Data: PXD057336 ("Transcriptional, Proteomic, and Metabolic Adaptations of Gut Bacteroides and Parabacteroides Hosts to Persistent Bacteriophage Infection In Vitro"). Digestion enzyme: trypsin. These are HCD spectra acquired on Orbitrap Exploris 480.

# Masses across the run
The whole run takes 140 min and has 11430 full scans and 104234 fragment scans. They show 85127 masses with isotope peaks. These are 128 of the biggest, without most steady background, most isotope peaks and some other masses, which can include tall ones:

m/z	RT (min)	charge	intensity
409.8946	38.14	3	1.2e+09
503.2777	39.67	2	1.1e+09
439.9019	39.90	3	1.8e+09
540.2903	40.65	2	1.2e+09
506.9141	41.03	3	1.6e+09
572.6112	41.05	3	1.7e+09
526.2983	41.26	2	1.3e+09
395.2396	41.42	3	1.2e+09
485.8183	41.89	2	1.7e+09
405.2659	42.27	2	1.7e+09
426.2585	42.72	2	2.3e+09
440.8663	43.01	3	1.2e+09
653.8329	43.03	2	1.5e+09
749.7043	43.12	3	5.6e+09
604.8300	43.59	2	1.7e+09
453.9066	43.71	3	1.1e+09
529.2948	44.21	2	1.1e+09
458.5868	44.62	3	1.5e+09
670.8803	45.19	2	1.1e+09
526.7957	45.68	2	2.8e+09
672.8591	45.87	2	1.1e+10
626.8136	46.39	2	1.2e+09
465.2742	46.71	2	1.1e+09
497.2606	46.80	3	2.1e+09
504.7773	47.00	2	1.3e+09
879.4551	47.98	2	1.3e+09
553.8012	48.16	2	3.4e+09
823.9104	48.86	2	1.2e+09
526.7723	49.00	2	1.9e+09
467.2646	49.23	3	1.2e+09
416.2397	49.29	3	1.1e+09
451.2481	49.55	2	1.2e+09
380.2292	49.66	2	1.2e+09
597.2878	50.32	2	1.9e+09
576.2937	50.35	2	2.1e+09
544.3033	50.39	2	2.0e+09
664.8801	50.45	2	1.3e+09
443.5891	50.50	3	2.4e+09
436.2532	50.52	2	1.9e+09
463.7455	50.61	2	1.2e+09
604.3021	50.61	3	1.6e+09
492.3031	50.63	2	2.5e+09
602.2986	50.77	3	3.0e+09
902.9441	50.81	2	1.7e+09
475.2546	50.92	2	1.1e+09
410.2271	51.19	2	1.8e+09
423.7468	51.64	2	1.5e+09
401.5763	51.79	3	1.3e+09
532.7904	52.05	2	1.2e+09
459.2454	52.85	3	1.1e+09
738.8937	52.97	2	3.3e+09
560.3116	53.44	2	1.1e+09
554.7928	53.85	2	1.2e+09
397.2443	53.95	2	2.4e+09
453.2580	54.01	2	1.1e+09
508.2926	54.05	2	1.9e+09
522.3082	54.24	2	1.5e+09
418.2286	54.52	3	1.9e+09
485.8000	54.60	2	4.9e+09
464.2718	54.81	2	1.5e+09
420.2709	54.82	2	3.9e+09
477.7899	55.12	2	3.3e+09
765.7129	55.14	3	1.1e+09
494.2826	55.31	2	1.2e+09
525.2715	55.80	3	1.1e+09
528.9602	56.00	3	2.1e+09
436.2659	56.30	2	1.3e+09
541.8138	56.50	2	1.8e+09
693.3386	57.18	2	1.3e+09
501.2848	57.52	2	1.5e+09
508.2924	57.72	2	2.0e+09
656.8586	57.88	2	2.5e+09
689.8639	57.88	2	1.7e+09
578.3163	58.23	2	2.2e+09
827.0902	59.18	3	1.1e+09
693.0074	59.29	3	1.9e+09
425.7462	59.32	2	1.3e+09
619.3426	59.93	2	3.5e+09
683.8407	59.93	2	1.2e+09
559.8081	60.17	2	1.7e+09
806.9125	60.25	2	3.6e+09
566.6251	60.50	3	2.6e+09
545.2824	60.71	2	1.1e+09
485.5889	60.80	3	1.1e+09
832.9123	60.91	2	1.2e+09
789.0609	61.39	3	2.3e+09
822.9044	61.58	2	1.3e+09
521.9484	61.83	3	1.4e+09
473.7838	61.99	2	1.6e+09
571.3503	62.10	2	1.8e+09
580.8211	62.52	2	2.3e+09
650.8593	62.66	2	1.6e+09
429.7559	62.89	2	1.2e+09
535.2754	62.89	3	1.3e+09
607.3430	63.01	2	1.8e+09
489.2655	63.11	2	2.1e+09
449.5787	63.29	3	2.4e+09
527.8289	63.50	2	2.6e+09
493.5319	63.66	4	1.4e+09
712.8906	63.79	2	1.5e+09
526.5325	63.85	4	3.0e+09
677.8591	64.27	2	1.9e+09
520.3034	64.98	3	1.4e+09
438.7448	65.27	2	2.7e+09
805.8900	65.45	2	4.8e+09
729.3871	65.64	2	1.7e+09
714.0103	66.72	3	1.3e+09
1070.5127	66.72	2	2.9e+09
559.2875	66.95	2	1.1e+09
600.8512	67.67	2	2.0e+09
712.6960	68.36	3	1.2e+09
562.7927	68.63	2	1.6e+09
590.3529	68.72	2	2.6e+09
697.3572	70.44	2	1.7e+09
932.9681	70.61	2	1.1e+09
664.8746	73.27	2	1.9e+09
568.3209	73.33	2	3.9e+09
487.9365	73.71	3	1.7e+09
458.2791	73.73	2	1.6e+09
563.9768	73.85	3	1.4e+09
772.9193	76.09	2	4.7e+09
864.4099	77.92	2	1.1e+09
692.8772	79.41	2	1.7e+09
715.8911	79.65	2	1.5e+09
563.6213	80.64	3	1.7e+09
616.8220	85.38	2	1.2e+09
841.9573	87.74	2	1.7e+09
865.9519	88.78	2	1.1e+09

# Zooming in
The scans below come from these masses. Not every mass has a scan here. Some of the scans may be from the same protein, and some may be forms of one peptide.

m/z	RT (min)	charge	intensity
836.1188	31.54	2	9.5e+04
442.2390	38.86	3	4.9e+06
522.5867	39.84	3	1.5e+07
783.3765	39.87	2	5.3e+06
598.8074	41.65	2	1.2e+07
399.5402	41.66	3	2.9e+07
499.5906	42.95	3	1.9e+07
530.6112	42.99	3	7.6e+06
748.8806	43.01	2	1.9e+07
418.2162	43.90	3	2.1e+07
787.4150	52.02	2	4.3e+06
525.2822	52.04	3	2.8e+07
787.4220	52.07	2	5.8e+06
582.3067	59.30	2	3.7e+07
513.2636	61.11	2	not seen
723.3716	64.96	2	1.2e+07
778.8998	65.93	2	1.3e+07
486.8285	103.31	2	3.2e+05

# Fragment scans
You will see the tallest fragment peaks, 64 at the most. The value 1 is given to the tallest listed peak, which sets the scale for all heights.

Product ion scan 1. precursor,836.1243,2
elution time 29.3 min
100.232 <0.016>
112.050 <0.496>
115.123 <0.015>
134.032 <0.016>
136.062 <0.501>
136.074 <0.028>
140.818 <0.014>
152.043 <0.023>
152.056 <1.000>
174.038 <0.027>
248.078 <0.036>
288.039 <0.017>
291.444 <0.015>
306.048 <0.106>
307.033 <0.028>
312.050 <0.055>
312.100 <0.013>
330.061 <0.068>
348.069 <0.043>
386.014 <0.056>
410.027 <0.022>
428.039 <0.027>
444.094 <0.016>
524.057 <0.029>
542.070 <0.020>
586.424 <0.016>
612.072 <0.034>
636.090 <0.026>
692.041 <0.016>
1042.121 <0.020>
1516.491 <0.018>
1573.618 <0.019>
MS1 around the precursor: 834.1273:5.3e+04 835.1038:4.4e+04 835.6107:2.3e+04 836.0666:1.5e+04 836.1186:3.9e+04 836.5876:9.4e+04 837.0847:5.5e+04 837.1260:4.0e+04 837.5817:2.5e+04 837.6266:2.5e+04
Proposed sequence: unassigned

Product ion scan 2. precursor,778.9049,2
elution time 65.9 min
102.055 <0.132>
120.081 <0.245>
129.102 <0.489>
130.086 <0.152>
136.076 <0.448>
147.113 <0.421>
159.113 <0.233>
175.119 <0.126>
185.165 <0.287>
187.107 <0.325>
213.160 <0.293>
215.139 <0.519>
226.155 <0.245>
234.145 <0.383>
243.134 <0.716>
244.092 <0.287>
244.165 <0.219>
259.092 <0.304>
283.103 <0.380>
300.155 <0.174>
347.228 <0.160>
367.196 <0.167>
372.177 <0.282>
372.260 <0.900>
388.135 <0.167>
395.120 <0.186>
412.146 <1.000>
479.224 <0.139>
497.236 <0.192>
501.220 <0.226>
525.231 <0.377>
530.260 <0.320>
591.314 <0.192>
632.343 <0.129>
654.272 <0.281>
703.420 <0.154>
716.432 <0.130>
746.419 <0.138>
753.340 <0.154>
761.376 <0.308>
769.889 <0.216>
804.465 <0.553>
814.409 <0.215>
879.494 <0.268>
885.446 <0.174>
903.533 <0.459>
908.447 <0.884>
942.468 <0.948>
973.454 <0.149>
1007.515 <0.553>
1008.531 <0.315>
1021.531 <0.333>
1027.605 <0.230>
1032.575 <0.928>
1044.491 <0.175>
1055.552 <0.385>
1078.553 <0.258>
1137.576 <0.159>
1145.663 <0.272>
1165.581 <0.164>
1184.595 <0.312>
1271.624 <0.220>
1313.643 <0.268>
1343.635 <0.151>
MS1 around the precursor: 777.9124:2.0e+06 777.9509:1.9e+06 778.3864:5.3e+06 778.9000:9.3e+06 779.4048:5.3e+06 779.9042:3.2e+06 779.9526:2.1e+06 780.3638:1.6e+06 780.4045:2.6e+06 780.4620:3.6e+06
Proposed sequence: [Gln->pyro-Glu]-QGNEIEVTMTVPKK - 0.95
Protein: Insulinase family protein (DWZ95_12190, A0A415N8I6, Bacteroides intestinalis)
Matched peaks: y1 = 147.113 | y3 = 372.260 | y6 = 703.420 | y7 = 804.465 | y8 = 903.533 | y9 = 1032.575 | y10 = 1145.663 | b3 = 283.103 | b4 = 412.146 | b5 = 525.231 | b6 = 654.272 | b7 = 753.340 | y1-H2O = 129.102 | y1-NH3 = 130.086 | b4-NH3 = 395.120 | a5 = 497.236 | imm E = 102.055
Likely co-fragmented peptide: IEEELGANAVYGYK, 2+, precursor 778.38. Ions: b2 = 243.134 | y3 = 367.196 | b3 = 372.177 | b4 = 501.220 | y4 = 530.260 | y7 = 814.409 | y8 = 885.446 | y9 = 942.468 | y10 = 1055.552 | y11 = 1184.595 | y12 = 1313.643

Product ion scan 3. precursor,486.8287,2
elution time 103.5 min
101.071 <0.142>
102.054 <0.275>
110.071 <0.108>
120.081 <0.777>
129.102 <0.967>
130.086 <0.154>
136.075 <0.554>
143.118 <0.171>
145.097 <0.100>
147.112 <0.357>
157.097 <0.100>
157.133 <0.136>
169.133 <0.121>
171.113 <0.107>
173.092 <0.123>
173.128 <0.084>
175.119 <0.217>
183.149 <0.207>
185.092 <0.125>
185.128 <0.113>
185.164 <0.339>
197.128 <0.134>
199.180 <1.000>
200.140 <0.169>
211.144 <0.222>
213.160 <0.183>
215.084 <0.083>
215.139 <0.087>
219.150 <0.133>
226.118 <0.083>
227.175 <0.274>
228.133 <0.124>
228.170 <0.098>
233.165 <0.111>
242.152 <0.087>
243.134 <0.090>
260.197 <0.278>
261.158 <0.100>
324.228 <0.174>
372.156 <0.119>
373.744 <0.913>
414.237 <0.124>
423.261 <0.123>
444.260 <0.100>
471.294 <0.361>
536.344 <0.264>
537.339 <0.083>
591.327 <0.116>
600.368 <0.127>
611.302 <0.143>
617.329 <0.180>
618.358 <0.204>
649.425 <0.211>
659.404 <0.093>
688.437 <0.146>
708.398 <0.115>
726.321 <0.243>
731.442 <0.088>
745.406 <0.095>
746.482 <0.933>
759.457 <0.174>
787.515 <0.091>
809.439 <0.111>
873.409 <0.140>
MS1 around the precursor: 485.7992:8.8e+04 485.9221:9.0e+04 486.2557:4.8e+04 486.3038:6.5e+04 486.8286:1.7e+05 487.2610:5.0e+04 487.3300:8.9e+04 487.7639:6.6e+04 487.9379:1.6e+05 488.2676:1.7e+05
Proposed sequence: ILPLLYLK - 0.95
Protein: DUF5063 domain-containing protein (DW712_15095, A0A414L731, Bacteroides intestinalis)
Matched peaks: y1 = 147.112 | y2 = 260.197 | y3 = 423.261 | y4 = 536.344 | y5 = 649.425 | y6 = 746.482 | y6++ = 373.744 | b2 = 227.175 | b3 = 324.228 | y1-H2O = 129.102 | y1-NH3 = 130.086 | a2 = 199.180 | imm Y = 136.075

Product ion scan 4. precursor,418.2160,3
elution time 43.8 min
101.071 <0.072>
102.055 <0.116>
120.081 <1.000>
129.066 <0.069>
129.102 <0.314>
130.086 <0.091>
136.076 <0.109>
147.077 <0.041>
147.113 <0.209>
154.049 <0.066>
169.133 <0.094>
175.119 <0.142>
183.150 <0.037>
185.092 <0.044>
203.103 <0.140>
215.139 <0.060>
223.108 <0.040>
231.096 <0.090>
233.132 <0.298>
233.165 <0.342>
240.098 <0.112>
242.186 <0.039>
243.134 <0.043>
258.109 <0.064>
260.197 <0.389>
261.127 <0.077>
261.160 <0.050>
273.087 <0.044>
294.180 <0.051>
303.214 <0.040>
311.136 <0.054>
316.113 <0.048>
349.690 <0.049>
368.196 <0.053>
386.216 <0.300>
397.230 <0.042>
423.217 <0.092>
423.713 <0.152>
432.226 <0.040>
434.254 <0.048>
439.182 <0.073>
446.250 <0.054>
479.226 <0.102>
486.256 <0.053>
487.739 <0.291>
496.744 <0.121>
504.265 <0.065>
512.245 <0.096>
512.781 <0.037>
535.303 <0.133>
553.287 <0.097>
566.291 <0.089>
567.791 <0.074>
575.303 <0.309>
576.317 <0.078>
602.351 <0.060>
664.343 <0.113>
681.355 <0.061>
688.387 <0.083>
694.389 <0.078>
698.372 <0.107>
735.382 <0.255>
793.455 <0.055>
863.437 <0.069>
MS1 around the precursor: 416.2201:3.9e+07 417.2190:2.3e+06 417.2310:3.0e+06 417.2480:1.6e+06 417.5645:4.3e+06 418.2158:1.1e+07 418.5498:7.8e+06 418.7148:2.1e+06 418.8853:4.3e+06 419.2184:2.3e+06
Proposed sequence: FLEQAETMKR - 0.99
Protein: DUF5063 domain-containing protein (DW712_15095, A0A414L731, Bacteroides intestinalis)
Matched peaks: y1 = 175.119 | y2 = 303.214 | y3 = 434.254 | y4 = 535.303 | y5 = 664.343 | y6 = 735.382 | y6++ = 368.196 | y7 = 863.437 | y7++ = 432.226 | y8++ = 496.744 | y9++ = 553.287 | b2 = 261.160 | y7-H2O++ = 423.217 | y7-NH3++ = 423.713 | y8-H2O++ = 487.739 | a2 = 233.165 | imm Q = 101.071 | imm E = 102.055 | imm F = 120.081

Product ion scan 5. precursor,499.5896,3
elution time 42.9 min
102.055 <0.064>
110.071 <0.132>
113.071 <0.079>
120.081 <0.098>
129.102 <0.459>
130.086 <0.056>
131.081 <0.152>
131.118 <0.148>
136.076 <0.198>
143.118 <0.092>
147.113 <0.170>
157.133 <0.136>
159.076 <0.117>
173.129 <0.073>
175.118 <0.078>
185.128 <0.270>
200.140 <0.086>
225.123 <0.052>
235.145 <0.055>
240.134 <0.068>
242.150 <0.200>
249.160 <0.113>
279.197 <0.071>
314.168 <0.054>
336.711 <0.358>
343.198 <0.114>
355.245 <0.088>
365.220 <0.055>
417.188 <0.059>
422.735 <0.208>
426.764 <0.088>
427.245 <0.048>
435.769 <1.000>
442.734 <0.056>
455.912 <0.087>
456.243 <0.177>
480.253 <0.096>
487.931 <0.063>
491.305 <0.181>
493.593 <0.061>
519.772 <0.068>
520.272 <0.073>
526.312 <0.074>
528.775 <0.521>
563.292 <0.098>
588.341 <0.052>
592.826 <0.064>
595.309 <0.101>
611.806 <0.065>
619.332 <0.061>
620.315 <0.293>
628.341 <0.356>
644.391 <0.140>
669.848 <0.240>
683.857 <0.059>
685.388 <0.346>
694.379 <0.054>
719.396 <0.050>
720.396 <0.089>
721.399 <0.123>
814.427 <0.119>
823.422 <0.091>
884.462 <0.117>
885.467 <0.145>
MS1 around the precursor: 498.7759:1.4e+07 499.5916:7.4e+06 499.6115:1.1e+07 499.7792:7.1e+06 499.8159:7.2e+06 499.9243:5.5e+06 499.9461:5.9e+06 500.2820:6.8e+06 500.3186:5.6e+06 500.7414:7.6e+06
Proposed sequence: GTVNSSKEVTEAFK - 0.99
Protein: L-arabinose isomerase (araA, A0A3E4KTX4, Bacteroides intestinalis)
Matched peaks: y1 = 147.113 | y3 = 365.220 | y5 = 595.309 | y6 = 694.379 | y7 = 823.422 | y9++ = 519.772 | y10++ = 563.292 | y11++ = 620.315 | y12++ = 669.848 | b2 = 159.076 | y1-H2O = 129.102 | y1-NH3 = 130.086 | y11-NH3++ = 611.806 | b3-H2O = 240.134 | a2 = 131.081 | parent-H2O+++ = 493.593 | imm E = 102.055 | imm F = 120.081 | y9++ isotope = 520.272
Likely co-fragmented peptide: IAEPAAEVAK, 2+, precursor 499.78. Ions: b2 = 185.128 | b3 = 314.168 | y7 = 685.388 | y8 = 814.427 | y9 = 885.467

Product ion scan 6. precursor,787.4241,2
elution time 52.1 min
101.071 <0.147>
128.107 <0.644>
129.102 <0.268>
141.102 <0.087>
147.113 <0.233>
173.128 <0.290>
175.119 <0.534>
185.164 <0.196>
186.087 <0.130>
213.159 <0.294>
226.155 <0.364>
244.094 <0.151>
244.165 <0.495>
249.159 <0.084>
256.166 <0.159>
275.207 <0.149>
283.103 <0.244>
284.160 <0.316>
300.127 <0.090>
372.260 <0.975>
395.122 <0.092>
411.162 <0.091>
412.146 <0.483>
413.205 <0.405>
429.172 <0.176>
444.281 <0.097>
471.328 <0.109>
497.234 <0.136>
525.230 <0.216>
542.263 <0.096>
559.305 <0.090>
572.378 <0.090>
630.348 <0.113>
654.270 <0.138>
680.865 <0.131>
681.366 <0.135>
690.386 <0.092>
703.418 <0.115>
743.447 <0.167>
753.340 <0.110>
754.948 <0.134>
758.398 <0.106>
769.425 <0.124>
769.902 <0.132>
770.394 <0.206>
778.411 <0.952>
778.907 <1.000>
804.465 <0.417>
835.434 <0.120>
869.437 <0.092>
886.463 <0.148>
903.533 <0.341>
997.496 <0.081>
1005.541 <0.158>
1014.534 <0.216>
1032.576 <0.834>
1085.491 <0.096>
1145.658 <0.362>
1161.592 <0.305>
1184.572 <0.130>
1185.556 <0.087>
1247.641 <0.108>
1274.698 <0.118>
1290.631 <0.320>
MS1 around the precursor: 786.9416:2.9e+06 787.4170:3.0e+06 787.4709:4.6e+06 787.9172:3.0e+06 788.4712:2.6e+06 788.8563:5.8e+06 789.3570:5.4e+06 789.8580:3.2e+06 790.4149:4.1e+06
Relative to scan 2, this peptide measures about 17.04 Da heavier. Shared peaks include that scan's y1, y3, y6, y7, y8, y9 and y10.
Proposed sequence: QGNEIEVTMTVPKK - 0.90
Protein: Insulinase family protein (DWZ95_12190, A0A415N8I6, Bacteroides intestinalis)
Matched peaks: y1 = 147.113 | y2 = 275.207 | y3 = 372.260 | y4 = 471.328 | y5 = 572.378 | y6 = 703.418 | y7 = 804.465 | y8 = 903.533 | y9 = 1032.576 | y10 = 1145.658 | y11 = 1274.698 | b2 = 186.087 | b3 = 300.127 | b4 = 429.172 | y1-H2O = 129.102 | b3-NH3 = 283.103 | b4-H2O = 411.162 | b4-NH3 = 412.146 | b5-NH3 = 525.230 | b6-NH3 = 654.270 | b7-NH3 = 753.340 | b10-H2O = 1085.491 | b11-H2O = 1184.572 | a1 = 101.071 | parent-H2O++ = 778.411 | parent-NH3++ = 778.907 | internal PK = 226.155 | internal NE = 244.094

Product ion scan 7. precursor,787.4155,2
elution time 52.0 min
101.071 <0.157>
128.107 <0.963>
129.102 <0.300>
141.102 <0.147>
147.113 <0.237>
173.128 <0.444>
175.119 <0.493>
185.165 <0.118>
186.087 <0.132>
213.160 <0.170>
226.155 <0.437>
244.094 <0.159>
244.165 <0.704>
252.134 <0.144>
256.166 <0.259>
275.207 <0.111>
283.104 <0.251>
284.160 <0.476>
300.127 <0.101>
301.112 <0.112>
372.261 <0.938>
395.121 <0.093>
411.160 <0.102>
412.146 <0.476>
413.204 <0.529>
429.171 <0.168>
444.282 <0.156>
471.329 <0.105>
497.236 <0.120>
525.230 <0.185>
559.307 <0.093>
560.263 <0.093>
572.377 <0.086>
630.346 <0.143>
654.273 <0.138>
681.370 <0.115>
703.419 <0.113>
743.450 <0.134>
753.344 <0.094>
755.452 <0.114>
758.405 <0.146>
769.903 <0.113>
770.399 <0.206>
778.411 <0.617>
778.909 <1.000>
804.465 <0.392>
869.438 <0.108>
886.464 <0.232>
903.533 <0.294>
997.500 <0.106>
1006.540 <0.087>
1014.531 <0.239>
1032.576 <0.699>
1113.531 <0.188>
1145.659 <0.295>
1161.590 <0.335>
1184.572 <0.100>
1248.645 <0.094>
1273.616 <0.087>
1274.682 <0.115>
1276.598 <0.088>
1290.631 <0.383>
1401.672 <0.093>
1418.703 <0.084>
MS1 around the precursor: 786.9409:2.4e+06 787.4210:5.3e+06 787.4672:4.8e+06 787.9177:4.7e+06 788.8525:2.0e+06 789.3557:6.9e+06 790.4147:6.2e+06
The same precursor as scan 6 and at about the same time. Shared peaks include that scan's y3, y4, y5, y6, y7, y8, y9 and y10.
Proposed sequence: QGNEIEVTMTVPKK - 0.99
Protein: Insulinase family protein (DWZ95_12190, A0A415N8I6, Bacteroides intestinalis)
Matched peaks: y1 = 147.113 | y2 = 275.207 | y3 = 372.261 | y4 = 471.329 | y5 = 572.377 | y6 = 703.419 | y7 = 804.465 | y8 = 903.533 | y9 = 1032.576 | y10 = 1145.659 | b2 = 186.087 | b3 = 300.127 | b4 = 429.171 | y1-H2O = 129.102 | b3-NH3 = 283.104 | b4-H2O = 411.160 | b4-NH3 = 412.146 | b5-NH3 = 525.230 | b6-NH3 = 654.273 | b7-NH3 = 753.344 | b11-H2O = 1184.572 | a1 = 101.071 | parent-H2O++ = 778.411 | parent-NH3++ = 778.909 | internal PK = 226.155 | internal NE = 244.094 | internal GNE = 301.112

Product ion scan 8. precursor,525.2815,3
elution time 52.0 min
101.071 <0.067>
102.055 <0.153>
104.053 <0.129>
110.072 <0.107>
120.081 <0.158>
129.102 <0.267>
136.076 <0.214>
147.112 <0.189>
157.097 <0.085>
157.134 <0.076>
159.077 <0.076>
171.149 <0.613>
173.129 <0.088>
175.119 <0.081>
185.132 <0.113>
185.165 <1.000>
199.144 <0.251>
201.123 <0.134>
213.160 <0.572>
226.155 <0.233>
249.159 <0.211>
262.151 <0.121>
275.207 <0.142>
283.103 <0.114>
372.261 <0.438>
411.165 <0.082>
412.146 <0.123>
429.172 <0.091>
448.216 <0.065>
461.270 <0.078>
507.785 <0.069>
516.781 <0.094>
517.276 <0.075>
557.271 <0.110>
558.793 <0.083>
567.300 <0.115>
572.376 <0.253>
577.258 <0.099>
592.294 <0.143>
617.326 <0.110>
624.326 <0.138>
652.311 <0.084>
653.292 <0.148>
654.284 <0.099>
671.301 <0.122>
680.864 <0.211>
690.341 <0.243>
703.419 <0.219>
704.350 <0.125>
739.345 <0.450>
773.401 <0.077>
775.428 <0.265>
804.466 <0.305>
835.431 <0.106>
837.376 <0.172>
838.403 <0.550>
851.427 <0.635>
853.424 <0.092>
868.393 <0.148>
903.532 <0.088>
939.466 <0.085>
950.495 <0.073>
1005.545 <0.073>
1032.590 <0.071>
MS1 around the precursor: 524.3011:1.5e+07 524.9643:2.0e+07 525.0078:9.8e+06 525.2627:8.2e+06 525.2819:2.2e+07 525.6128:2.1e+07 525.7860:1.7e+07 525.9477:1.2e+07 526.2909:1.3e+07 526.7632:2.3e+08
Same neutral mass as scan 7, at another charge and at about the same time. The peaks in common include scan 7's y1, y2, y3, y5, y6, y7, y8 and y9.
Proposed sequence: QGNEIEVTMTVPKK - 0.99
Protein: Insulinase family protein (DWZ95_12190, A0A415N8I6, Bacteroides intestinalis)
Matched peaks: y1 = 147.112 | y2 = 275.207 | y3 = 372.261 | y5 = 572.376 | y6 = 703.419 | y7 = 804.466 | y8 = 903.532 | y9 = 1032.590 | b4 = 429.172 | b6 = 671.301 | y1-H2O = 129.102 | y9-H2O++ = 507.785 | b3-NH3 = 283.103 | b4-H2O = 411.165 | b4-NH3 = 412.146 | b6-H2O = 653.292 | b6-NH3 = 654.284 | a1 = 101.071 | imm E = 102.055 | imm M = 104.053

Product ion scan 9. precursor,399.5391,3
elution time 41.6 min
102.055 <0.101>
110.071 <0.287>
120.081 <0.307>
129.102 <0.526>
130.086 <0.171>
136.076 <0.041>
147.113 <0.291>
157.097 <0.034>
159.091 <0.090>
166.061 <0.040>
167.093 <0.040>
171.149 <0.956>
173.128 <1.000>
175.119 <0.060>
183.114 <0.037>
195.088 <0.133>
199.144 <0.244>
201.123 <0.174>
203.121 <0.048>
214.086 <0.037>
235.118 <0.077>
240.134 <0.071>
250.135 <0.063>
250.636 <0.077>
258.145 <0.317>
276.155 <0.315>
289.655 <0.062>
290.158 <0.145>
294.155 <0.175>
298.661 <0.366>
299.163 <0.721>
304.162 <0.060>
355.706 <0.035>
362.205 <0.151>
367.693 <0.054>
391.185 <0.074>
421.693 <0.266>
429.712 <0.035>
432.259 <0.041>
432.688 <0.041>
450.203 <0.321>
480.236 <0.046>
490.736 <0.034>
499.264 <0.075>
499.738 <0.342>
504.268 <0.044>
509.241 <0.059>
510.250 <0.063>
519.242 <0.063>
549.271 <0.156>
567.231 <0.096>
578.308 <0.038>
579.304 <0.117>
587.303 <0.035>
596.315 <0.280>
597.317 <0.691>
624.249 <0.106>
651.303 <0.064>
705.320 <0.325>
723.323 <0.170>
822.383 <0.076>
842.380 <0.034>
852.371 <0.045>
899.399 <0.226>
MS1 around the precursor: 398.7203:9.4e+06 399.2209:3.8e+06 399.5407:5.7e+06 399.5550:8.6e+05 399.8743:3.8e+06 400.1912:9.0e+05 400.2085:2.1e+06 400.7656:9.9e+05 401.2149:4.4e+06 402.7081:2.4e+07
Proposed sequence: VVVGHWQDEK - 0.99
Protein: L-arabinose isomerase (araA, A0A3E4KTX4, Bacteroides intestinalis)
Matched peaks: y1 = 147.113 | y2 = 276.155 | y3 = 391.185 | y4 = 519.242 | y5 = 705.320 | y6 = 842.380 | y6++ = 421.693 | y7 = 899.399 | y7++ = 450.203 | y8++ = 499.738 | y9++ = 549.271 | b2 = 199.144 | y1-H2O = 129.102 | y1-NH3 = 130.086 | y2-H2O = 258.145 | y8-H2O++ = 490.736 | a2 = 171.149 | internal VG = 157.097 | internal GH-CO = 167.093 | internal GH = 195.088 | internal VGH = 294.155 | internal VGHW = 480.236 | internal HWQD = 567.231 | imm E = 102.055 | imm H = 110.071 | imm W = 159.091

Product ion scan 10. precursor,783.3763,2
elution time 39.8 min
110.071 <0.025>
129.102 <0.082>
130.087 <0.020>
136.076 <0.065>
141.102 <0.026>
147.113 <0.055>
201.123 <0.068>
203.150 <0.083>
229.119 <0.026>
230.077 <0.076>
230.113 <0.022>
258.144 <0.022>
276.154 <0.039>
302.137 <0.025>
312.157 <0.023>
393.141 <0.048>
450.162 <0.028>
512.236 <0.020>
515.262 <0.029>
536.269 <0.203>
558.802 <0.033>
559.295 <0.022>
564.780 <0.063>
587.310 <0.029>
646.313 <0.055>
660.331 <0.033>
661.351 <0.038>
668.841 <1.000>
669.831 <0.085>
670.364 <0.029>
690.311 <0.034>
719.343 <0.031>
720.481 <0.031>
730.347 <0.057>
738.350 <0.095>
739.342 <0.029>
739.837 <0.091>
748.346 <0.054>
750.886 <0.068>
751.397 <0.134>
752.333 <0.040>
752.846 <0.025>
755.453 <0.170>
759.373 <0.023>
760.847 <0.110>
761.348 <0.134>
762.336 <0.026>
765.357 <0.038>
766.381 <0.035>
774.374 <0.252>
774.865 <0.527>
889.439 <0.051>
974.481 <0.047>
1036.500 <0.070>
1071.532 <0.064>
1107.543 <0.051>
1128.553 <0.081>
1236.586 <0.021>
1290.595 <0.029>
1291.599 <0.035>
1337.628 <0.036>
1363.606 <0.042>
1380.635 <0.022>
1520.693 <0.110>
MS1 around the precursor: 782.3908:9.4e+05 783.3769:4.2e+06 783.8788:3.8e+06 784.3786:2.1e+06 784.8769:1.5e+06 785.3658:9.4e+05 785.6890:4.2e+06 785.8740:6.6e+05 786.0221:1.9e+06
Proposed sequence: EVTEAFKAANNDEK - 0.99
Protein: L-arabinose isomerase (araA, A0A3E4KTX4, Bacteroides intestinalis)
Matched peaks: y1 = 147.113 | y2 = 276.154 | y6 = 690.311 | y7 = 761.348 | y8 = 889.439 | y9 = 1036.500 | y10 = 1107.543 | y11 = 1236.586 | y12 = 1337.628 | b2 = 229.119 | b12 = 1290.595 | y1-H2O = 129.102 | y1-NH3 = 130.087 | y2-H2O = 258.144 | b3-H2O = 312.157 | b5-H2O = 512.236 | a2 = 201.123 | parent-H2O++ = 774.374 | parent-NH3++ = 774.865 | internal TEA = 302.137 | b12 isotope = 1291.599

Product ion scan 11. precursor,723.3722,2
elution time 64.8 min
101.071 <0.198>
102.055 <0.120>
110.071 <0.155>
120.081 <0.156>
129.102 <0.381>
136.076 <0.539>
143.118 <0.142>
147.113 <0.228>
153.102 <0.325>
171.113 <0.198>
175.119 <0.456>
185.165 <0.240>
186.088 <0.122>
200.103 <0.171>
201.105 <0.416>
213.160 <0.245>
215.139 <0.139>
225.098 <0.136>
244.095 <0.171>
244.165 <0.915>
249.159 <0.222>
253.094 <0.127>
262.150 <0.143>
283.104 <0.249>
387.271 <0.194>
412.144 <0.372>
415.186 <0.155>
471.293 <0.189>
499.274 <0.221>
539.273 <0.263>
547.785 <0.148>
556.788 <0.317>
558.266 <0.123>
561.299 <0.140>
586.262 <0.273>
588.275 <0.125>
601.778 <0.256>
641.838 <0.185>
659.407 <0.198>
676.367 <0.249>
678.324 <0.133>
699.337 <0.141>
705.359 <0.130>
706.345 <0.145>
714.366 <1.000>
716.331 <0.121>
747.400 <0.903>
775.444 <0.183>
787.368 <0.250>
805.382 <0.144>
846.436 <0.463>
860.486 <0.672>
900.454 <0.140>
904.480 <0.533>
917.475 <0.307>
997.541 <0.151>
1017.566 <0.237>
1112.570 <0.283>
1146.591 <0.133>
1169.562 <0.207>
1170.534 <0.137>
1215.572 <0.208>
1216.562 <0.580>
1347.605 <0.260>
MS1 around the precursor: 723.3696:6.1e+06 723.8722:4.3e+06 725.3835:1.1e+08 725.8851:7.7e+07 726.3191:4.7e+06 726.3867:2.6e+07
Against scan 7, the neutral mass is about 128.09 Da lighter. Recurring here: that scan's b2 and y1. Shifted by that mass: that scan's y7 to 676.367 (y6 here), y8 to 775.444 (y7 here), y9 to 904.480 (y8 here), y10 to 1017.566 (y9 here).
Proposed sequence: QGNEIEVTMTVPK - 0.99
Protein: Insulinase family protein (DWZ95_12190, A0A415N8I6, Bacteroides intestinalis)
Matched peaks: y1 = 147.113 | y2 = 244.165 | y6 = 676.367 | y7 = 775.444 | y8 = 904.480 | y9 = 1017.566 | b2 = 186.088 | y1-H2O = 129.102 | b3-NH3 = 283.104 | b4-NH3 = 412.144 | a1 = 101.071 | parent-H2O++ = 714.366 | imm E = 102.055
Likely co-fragmented peptide: ESLNDTHYQGGKDAVTLYLAQNPDSR, 4+, precursor 723.85. Ions: y1 = 175.119 | y2 = 262.150 | y5 = 588.275 | y6 = 716.331 | y7 = 787.368 | y8 = 900.454

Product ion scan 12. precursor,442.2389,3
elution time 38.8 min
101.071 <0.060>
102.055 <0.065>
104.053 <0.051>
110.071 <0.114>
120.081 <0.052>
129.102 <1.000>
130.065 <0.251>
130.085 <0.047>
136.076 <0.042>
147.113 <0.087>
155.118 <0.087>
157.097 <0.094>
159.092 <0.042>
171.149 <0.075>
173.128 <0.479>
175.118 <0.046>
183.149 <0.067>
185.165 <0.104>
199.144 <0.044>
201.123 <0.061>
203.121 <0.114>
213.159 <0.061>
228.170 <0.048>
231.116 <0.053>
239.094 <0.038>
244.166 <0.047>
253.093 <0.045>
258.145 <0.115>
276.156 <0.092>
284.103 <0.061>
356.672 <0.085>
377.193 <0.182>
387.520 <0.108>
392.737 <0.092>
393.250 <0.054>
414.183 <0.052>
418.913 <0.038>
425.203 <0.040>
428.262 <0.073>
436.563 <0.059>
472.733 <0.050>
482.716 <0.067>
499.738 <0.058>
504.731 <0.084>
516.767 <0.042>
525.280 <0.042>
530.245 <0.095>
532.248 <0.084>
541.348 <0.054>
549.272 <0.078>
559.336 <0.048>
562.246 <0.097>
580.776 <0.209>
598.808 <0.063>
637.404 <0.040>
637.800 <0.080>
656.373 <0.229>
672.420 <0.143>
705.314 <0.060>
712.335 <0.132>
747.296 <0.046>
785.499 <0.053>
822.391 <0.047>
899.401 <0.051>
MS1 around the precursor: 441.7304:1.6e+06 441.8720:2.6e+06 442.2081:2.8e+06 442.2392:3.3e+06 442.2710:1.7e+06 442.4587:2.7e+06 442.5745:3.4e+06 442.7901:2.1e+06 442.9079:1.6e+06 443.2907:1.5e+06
Against scan 9, this peptide measures about 128.10 Da heavier. Shared peaks include that scan's y1, y2, y5, y7, y8++ and y9++.
Proposed sequence: KVVVGHWQDEK - 0.99
Protein: L-arabinose isomerase (araA, A0A3E4KTX4, Bacteroides intestinalis)
Matched peaks: y1 = 147.113 | y2 = 276.156 | y5 = 705.314 | y7 = 899.401 | y8++ = 499.738 | y9++ = 549.272 | y10++ = 598.808 | b2 = 228.170 | b9++ = 525.280 | y1-H2O = 129.102 | y1-NH3 = 130.085 | y2-H2O = 258.145 | b3-H2O++ = 155.118 | b9-NH3++ = 516.767 | parent-NH3+++ = 436.563 | imm Q = 101.071 | imm E = 102.055 | imm H = 110.071 | imm W = 159.092

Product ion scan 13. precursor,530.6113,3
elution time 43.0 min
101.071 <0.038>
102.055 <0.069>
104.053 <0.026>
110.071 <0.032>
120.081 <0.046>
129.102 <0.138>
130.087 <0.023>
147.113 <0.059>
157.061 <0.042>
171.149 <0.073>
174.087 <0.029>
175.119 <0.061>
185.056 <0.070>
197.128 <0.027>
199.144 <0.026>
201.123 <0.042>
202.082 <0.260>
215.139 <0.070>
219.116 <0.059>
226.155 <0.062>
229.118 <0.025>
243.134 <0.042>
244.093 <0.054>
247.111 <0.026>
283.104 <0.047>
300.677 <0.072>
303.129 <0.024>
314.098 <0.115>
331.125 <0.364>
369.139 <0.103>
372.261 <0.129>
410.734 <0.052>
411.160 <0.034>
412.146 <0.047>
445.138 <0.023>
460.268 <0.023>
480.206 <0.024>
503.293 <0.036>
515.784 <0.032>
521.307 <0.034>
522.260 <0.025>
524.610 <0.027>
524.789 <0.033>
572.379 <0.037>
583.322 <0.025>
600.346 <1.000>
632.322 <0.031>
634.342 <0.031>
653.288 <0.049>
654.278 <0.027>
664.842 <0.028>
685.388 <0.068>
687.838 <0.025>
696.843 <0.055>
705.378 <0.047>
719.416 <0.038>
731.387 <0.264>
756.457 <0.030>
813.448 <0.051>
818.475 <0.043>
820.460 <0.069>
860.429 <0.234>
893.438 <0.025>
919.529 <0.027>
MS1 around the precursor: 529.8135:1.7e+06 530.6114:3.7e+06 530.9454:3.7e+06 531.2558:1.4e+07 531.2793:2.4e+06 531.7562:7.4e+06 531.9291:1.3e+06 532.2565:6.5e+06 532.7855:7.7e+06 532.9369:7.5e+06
Compared with scan 6, the neutral mass is about 15.98 Da heavier. Recurring here: that scan's y1, y3 and y5. Moved by the same mass: scan 6's y7 to 820.460, y8 to 919.529.
Proposed sequence: QGNEIEVTM[Oxidation]TVPKK - 0.99
Protein: Insulinase family protein (DWZ95_12190, A0A415N8I6, Bacteroides intestinalis)
Matched peaks: y1 = 147.113 | y3 = 372.261 | y5 = 572.379 | y6 = 719.416 | y7 = 820.460 | y7++ = 410.734 | y8 = 919.529 | y8++ = 460.268 | y9++ = 524.789 | y13++ = 731.387 | y1-H2O = 129.102 | y1-NH3 = 130.087 | y7-CH4SO = 756.457 | y9-H2O++ = 515.784 | b3-NH3 = 283.104 | b4-H2O = 411.160 | b4-NH3 = 412.146 | b6-H2O = 653.288 | b6-NH3 = 654.278 | a1 = 101.071 | parent-H2O+++ = 524.610 | imm E = 102.055 | imm M = 104.053
Likely co-fragmented peptide: SNEMPSQLR, 2+, precursor 531.26. Ions: y1 = 175.119 | b2 = 202.082 | b3 = 331.125 | y4 = 503.293 | y5 = 600.346 | y7 = 860.429

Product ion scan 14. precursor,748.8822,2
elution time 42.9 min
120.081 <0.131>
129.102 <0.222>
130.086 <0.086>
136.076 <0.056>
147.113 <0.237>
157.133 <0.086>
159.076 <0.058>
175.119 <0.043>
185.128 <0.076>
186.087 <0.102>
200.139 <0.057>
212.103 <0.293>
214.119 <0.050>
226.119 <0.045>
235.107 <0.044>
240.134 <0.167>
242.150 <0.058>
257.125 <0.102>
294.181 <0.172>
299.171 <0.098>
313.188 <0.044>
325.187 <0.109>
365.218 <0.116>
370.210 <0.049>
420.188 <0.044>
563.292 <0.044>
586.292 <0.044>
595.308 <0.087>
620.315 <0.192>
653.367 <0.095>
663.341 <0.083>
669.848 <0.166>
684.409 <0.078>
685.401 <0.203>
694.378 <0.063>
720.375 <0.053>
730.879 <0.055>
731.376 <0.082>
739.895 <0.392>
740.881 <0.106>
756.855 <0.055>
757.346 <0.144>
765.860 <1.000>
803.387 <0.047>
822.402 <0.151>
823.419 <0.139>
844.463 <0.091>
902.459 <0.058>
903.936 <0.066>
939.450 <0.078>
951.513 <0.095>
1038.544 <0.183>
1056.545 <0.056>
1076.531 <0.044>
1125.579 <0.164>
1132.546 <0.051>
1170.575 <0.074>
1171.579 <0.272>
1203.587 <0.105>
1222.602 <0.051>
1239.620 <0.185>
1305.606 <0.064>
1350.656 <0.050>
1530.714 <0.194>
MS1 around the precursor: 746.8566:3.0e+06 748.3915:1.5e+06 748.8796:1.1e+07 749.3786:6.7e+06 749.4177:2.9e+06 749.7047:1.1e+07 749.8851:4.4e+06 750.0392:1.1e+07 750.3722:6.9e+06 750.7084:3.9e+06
Same neutral mass as scan 5, in a different charge state and at about the same time. Recurring here: scan 5's y1, y3, y5, y6, y7, y10++, y11++ and y12++.
Proposed sequence: GTVNSSKEVTEAFK - 0.99
Protein: L-arabinose isomerase (araA, A0A3E4KTX4, Bacteroides intestinalis)
Matched peaks: y1 = 147.113 | y2 = 294.181 | y3 = 365.218 | y5 = 595.308 | y6 = 694.378 | y7 = 823.419 | y8 = 951.513 | y9 = 1038.544 | y10 = 1125.579 | y10++ = 563.292 | y11 = 1239.620 | y11++ = 620.315 | y12++ = 669.848 | y13++ = 720.375 | b2 = 159.076 | b8 = 803.387 | b9 = 902.459 | b11 = 1132.546 | b12 = 1203.587 | b13 = 1350.656 | y1-H2O = 129.102 | y1-NH3 = 130.086 | y11-NH3 = 1222.602 | b3-H2O = 240.134 | imm F = 120.081
Likely co-fragmented peptide: LANAAYIPQNDNTNKTDQQK, 3+, precursor 749.70. Ions: b2 = 185.128 | b3 = 299.171 | b4 = 370.210 | b10 = 1056.545 | y9 = 1076.531 | b11 = 1171.579 | y11 = 1305.606 | y13 = 1530.714

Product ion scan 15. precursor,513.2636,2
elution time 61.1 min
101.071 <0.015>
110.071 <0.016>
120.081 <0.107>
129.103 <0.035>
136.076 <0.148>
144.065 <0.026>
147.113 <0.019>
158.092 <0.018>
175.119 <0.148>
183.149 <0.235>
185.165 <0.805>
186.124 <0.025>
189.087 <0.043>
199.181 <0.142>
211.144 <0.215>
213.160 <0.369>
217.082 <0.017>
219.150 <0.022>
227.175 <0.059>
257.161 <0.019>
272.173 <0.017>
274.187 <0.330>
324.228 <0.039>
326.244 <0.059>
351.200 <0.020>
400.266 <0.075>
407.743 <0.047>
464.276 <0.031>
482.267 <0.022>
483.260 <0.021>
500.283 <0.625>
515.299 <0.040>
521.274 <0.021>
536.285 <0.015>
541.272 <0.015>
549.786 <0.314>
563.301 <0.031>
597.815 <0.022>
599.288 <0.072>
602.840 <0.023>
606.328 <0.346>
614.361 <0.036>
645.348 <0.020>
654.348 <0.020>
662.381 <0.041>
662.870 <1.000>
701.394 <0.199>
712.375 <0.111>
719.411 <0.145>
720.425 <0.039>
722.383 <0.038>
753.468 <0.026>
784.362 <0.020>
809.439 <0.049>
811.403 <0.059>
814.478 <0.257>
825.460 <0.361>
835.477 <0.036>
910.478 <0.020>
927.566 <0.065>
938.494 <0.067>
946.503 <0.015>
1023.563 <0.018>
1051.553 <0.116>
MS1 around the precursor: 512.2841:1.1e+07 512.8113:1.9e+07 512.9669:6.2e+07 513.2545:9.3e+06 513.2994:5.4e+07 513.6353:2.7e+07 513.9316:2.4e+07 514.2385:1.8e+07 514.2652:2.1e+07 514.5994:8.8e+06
Proposed sequence: DTFVDTSLK - 0.90
Protein: DUF5063 domain-containing protein (DW712_15095, A0A414L731, Bacteroides intestinalis)
Matched peaks: y1 = 147.113 | y5 = 563.301 | y6 = 662.381 | y7 = 809.439 | y8 = 910.478 | b2 = 217.082 | y1-H2O = 129.103 | y6-NH3 = 645.348 | a2 = 189.087 | imm F = 120.081

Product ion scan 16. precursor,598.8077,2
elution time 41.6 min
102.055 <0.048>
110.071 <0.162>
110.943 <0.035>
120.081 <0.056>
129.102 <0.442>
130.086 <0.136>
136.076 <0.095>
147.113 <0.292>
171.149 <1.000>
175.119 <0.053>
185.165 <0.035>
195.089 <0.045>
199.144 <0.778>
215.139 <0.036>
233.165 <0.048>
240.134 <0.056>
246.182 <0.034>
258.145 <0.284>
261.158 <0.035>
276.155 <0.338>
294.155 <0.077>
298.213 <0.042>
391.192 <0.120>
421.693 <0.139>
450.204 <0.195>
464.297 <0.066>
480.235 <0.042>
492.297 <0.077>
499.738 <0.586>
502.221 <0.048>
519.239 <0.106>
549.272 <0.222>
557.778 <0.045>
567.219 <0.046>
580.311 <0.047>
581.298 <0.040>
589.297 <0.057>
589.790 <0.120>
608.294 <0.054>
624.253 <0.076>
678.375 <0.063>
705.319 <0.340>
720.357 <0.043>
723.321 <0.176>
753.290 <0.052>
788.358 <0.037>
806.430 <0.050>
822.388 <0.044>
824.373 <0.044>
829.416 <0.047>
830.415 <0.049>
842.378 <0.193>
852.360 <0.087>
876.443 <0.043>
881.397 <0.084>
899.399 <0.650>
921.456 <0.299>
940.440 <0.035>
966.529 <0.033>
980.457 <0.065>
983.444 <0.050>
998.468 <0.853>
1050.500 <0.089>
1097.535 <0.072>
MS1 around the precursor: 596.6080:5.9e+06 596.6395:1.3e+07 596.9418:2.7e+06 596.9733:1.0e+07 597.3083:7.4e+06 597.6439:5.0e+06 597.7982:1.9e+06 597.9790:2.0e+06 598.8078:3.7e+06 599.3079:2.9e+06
Same neutral mass as scan 9, in a different charge state and at about the same time. Recurring here: that scan's y4, y5, y6, y6++, y7, y7++, y8++ and y9++.
Proposed sequence: VVVGHWQDEK - 0.99
Protein: L-arabinose isomerase (araA, A0A3E4KTX4, Bacteroides intestinalis)
Matched peaks: y1 = 147.113 | y2 = 276.155 | y4 = 519.239 | y5 = 705.319 | y6 = 842.378 | y6++ = 421.693 | y7 = 899.399 | y7++ = 450.204 | y8 = 998.468 | y8++ = 499.738 | y9 = 1097.535 | y9++ = 549.272 | b2 = 199.144 | b3 = 298.213 | b5 = 492.297 | b6 = 678.375 | b7 = 806.430 | b8 = 921.456 | b9 = 1050.500 | y1-H2O = 129.102 | y1-NH3 = 130.086 | y2-H2O = 258.145 | y6-H2O = 824.373 | y7-H2O = 881.397 | y8-H2O = 980.457 | a2 = 171.149 | a5 = 464.297 | internal GH = 195.089 | internal VGH = 294.155 | internal VGHW = 480.235 | imm E = 102.055 | imm H = 110.071

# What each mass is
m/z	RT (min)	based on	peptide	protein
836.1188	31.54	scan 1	unassigned	-
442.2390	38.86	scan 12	KVVVGHWQDEK	araA
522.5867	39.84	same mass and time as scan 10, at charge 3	EVTEAFKAANNDEK	araA
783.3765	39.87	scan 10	EVTEAFKAANNDEK	araA
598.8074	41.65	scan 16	VVVGHWQDEK	araA
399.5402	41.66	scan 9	VVVGHWQDEK	araA
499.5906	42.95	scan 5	GTVNSSKEVTEAFK	araA
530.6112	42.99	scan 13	QGNEIEVTM[Oxidation]TVPKK	Insulinase family protein (A0A415N8I6)
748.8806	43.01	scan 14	GTVNSSKEVTEAFK	araA
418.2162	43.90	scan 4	FLEQAETMKR	DUF5063 domain-containing protein (A0A414L731)
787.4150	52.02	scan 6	QGNEIEVTMTVPKK	Insulinase family protein (A0A415N8I6)
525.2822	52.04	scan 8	QGNEIEVTMTVPKK	Insulinase family protein (A0A415N8I6)
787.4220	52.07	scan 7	QGNEIEVTMTVPKK	Insulinase family protein (A0A415N8I6)
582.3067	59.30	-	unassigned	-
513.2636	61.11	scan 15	DTFVDTSLK	DUF5063 domain-containing protein (A0A414L731)
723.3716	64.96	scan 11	QGNEIEVTMTVPK	Insulinase family protein (A0A415N8I6)
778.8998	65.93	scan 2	[Gln->pyro-Glu]-QGNEIEVTMTVPKK	Insulinase family protein (A0A415N8I6)
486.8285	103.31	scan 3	ILPLLYLK	DUF5063 domain-containing protein (A0A414L731)

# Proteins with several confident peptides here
- Scans 2, 6, 7, 8, 11 and 13: 2 peptides of Insulinase family protein (DWZ95_12190, A0A415N8I6, Bacteroides intestinalis). These scans cover residues 932-945 of its 945 residues.
- Scans 3, 4 and 15: 3 peptides of DUF5063 domain-containing protein (DW712_15095, A0A414L731, Bacteroides intestinalis). These scans cover residues 26-52 of its 214 residues.
- Scans 5, 9, 10, 12, 14 and 16: 4 peptides of L-arabinose isomerase (araA, A0A3E4KTX4, Bacteroides intestinalis). These scans cover residues 52-72 and 145-155 of its 502 residues.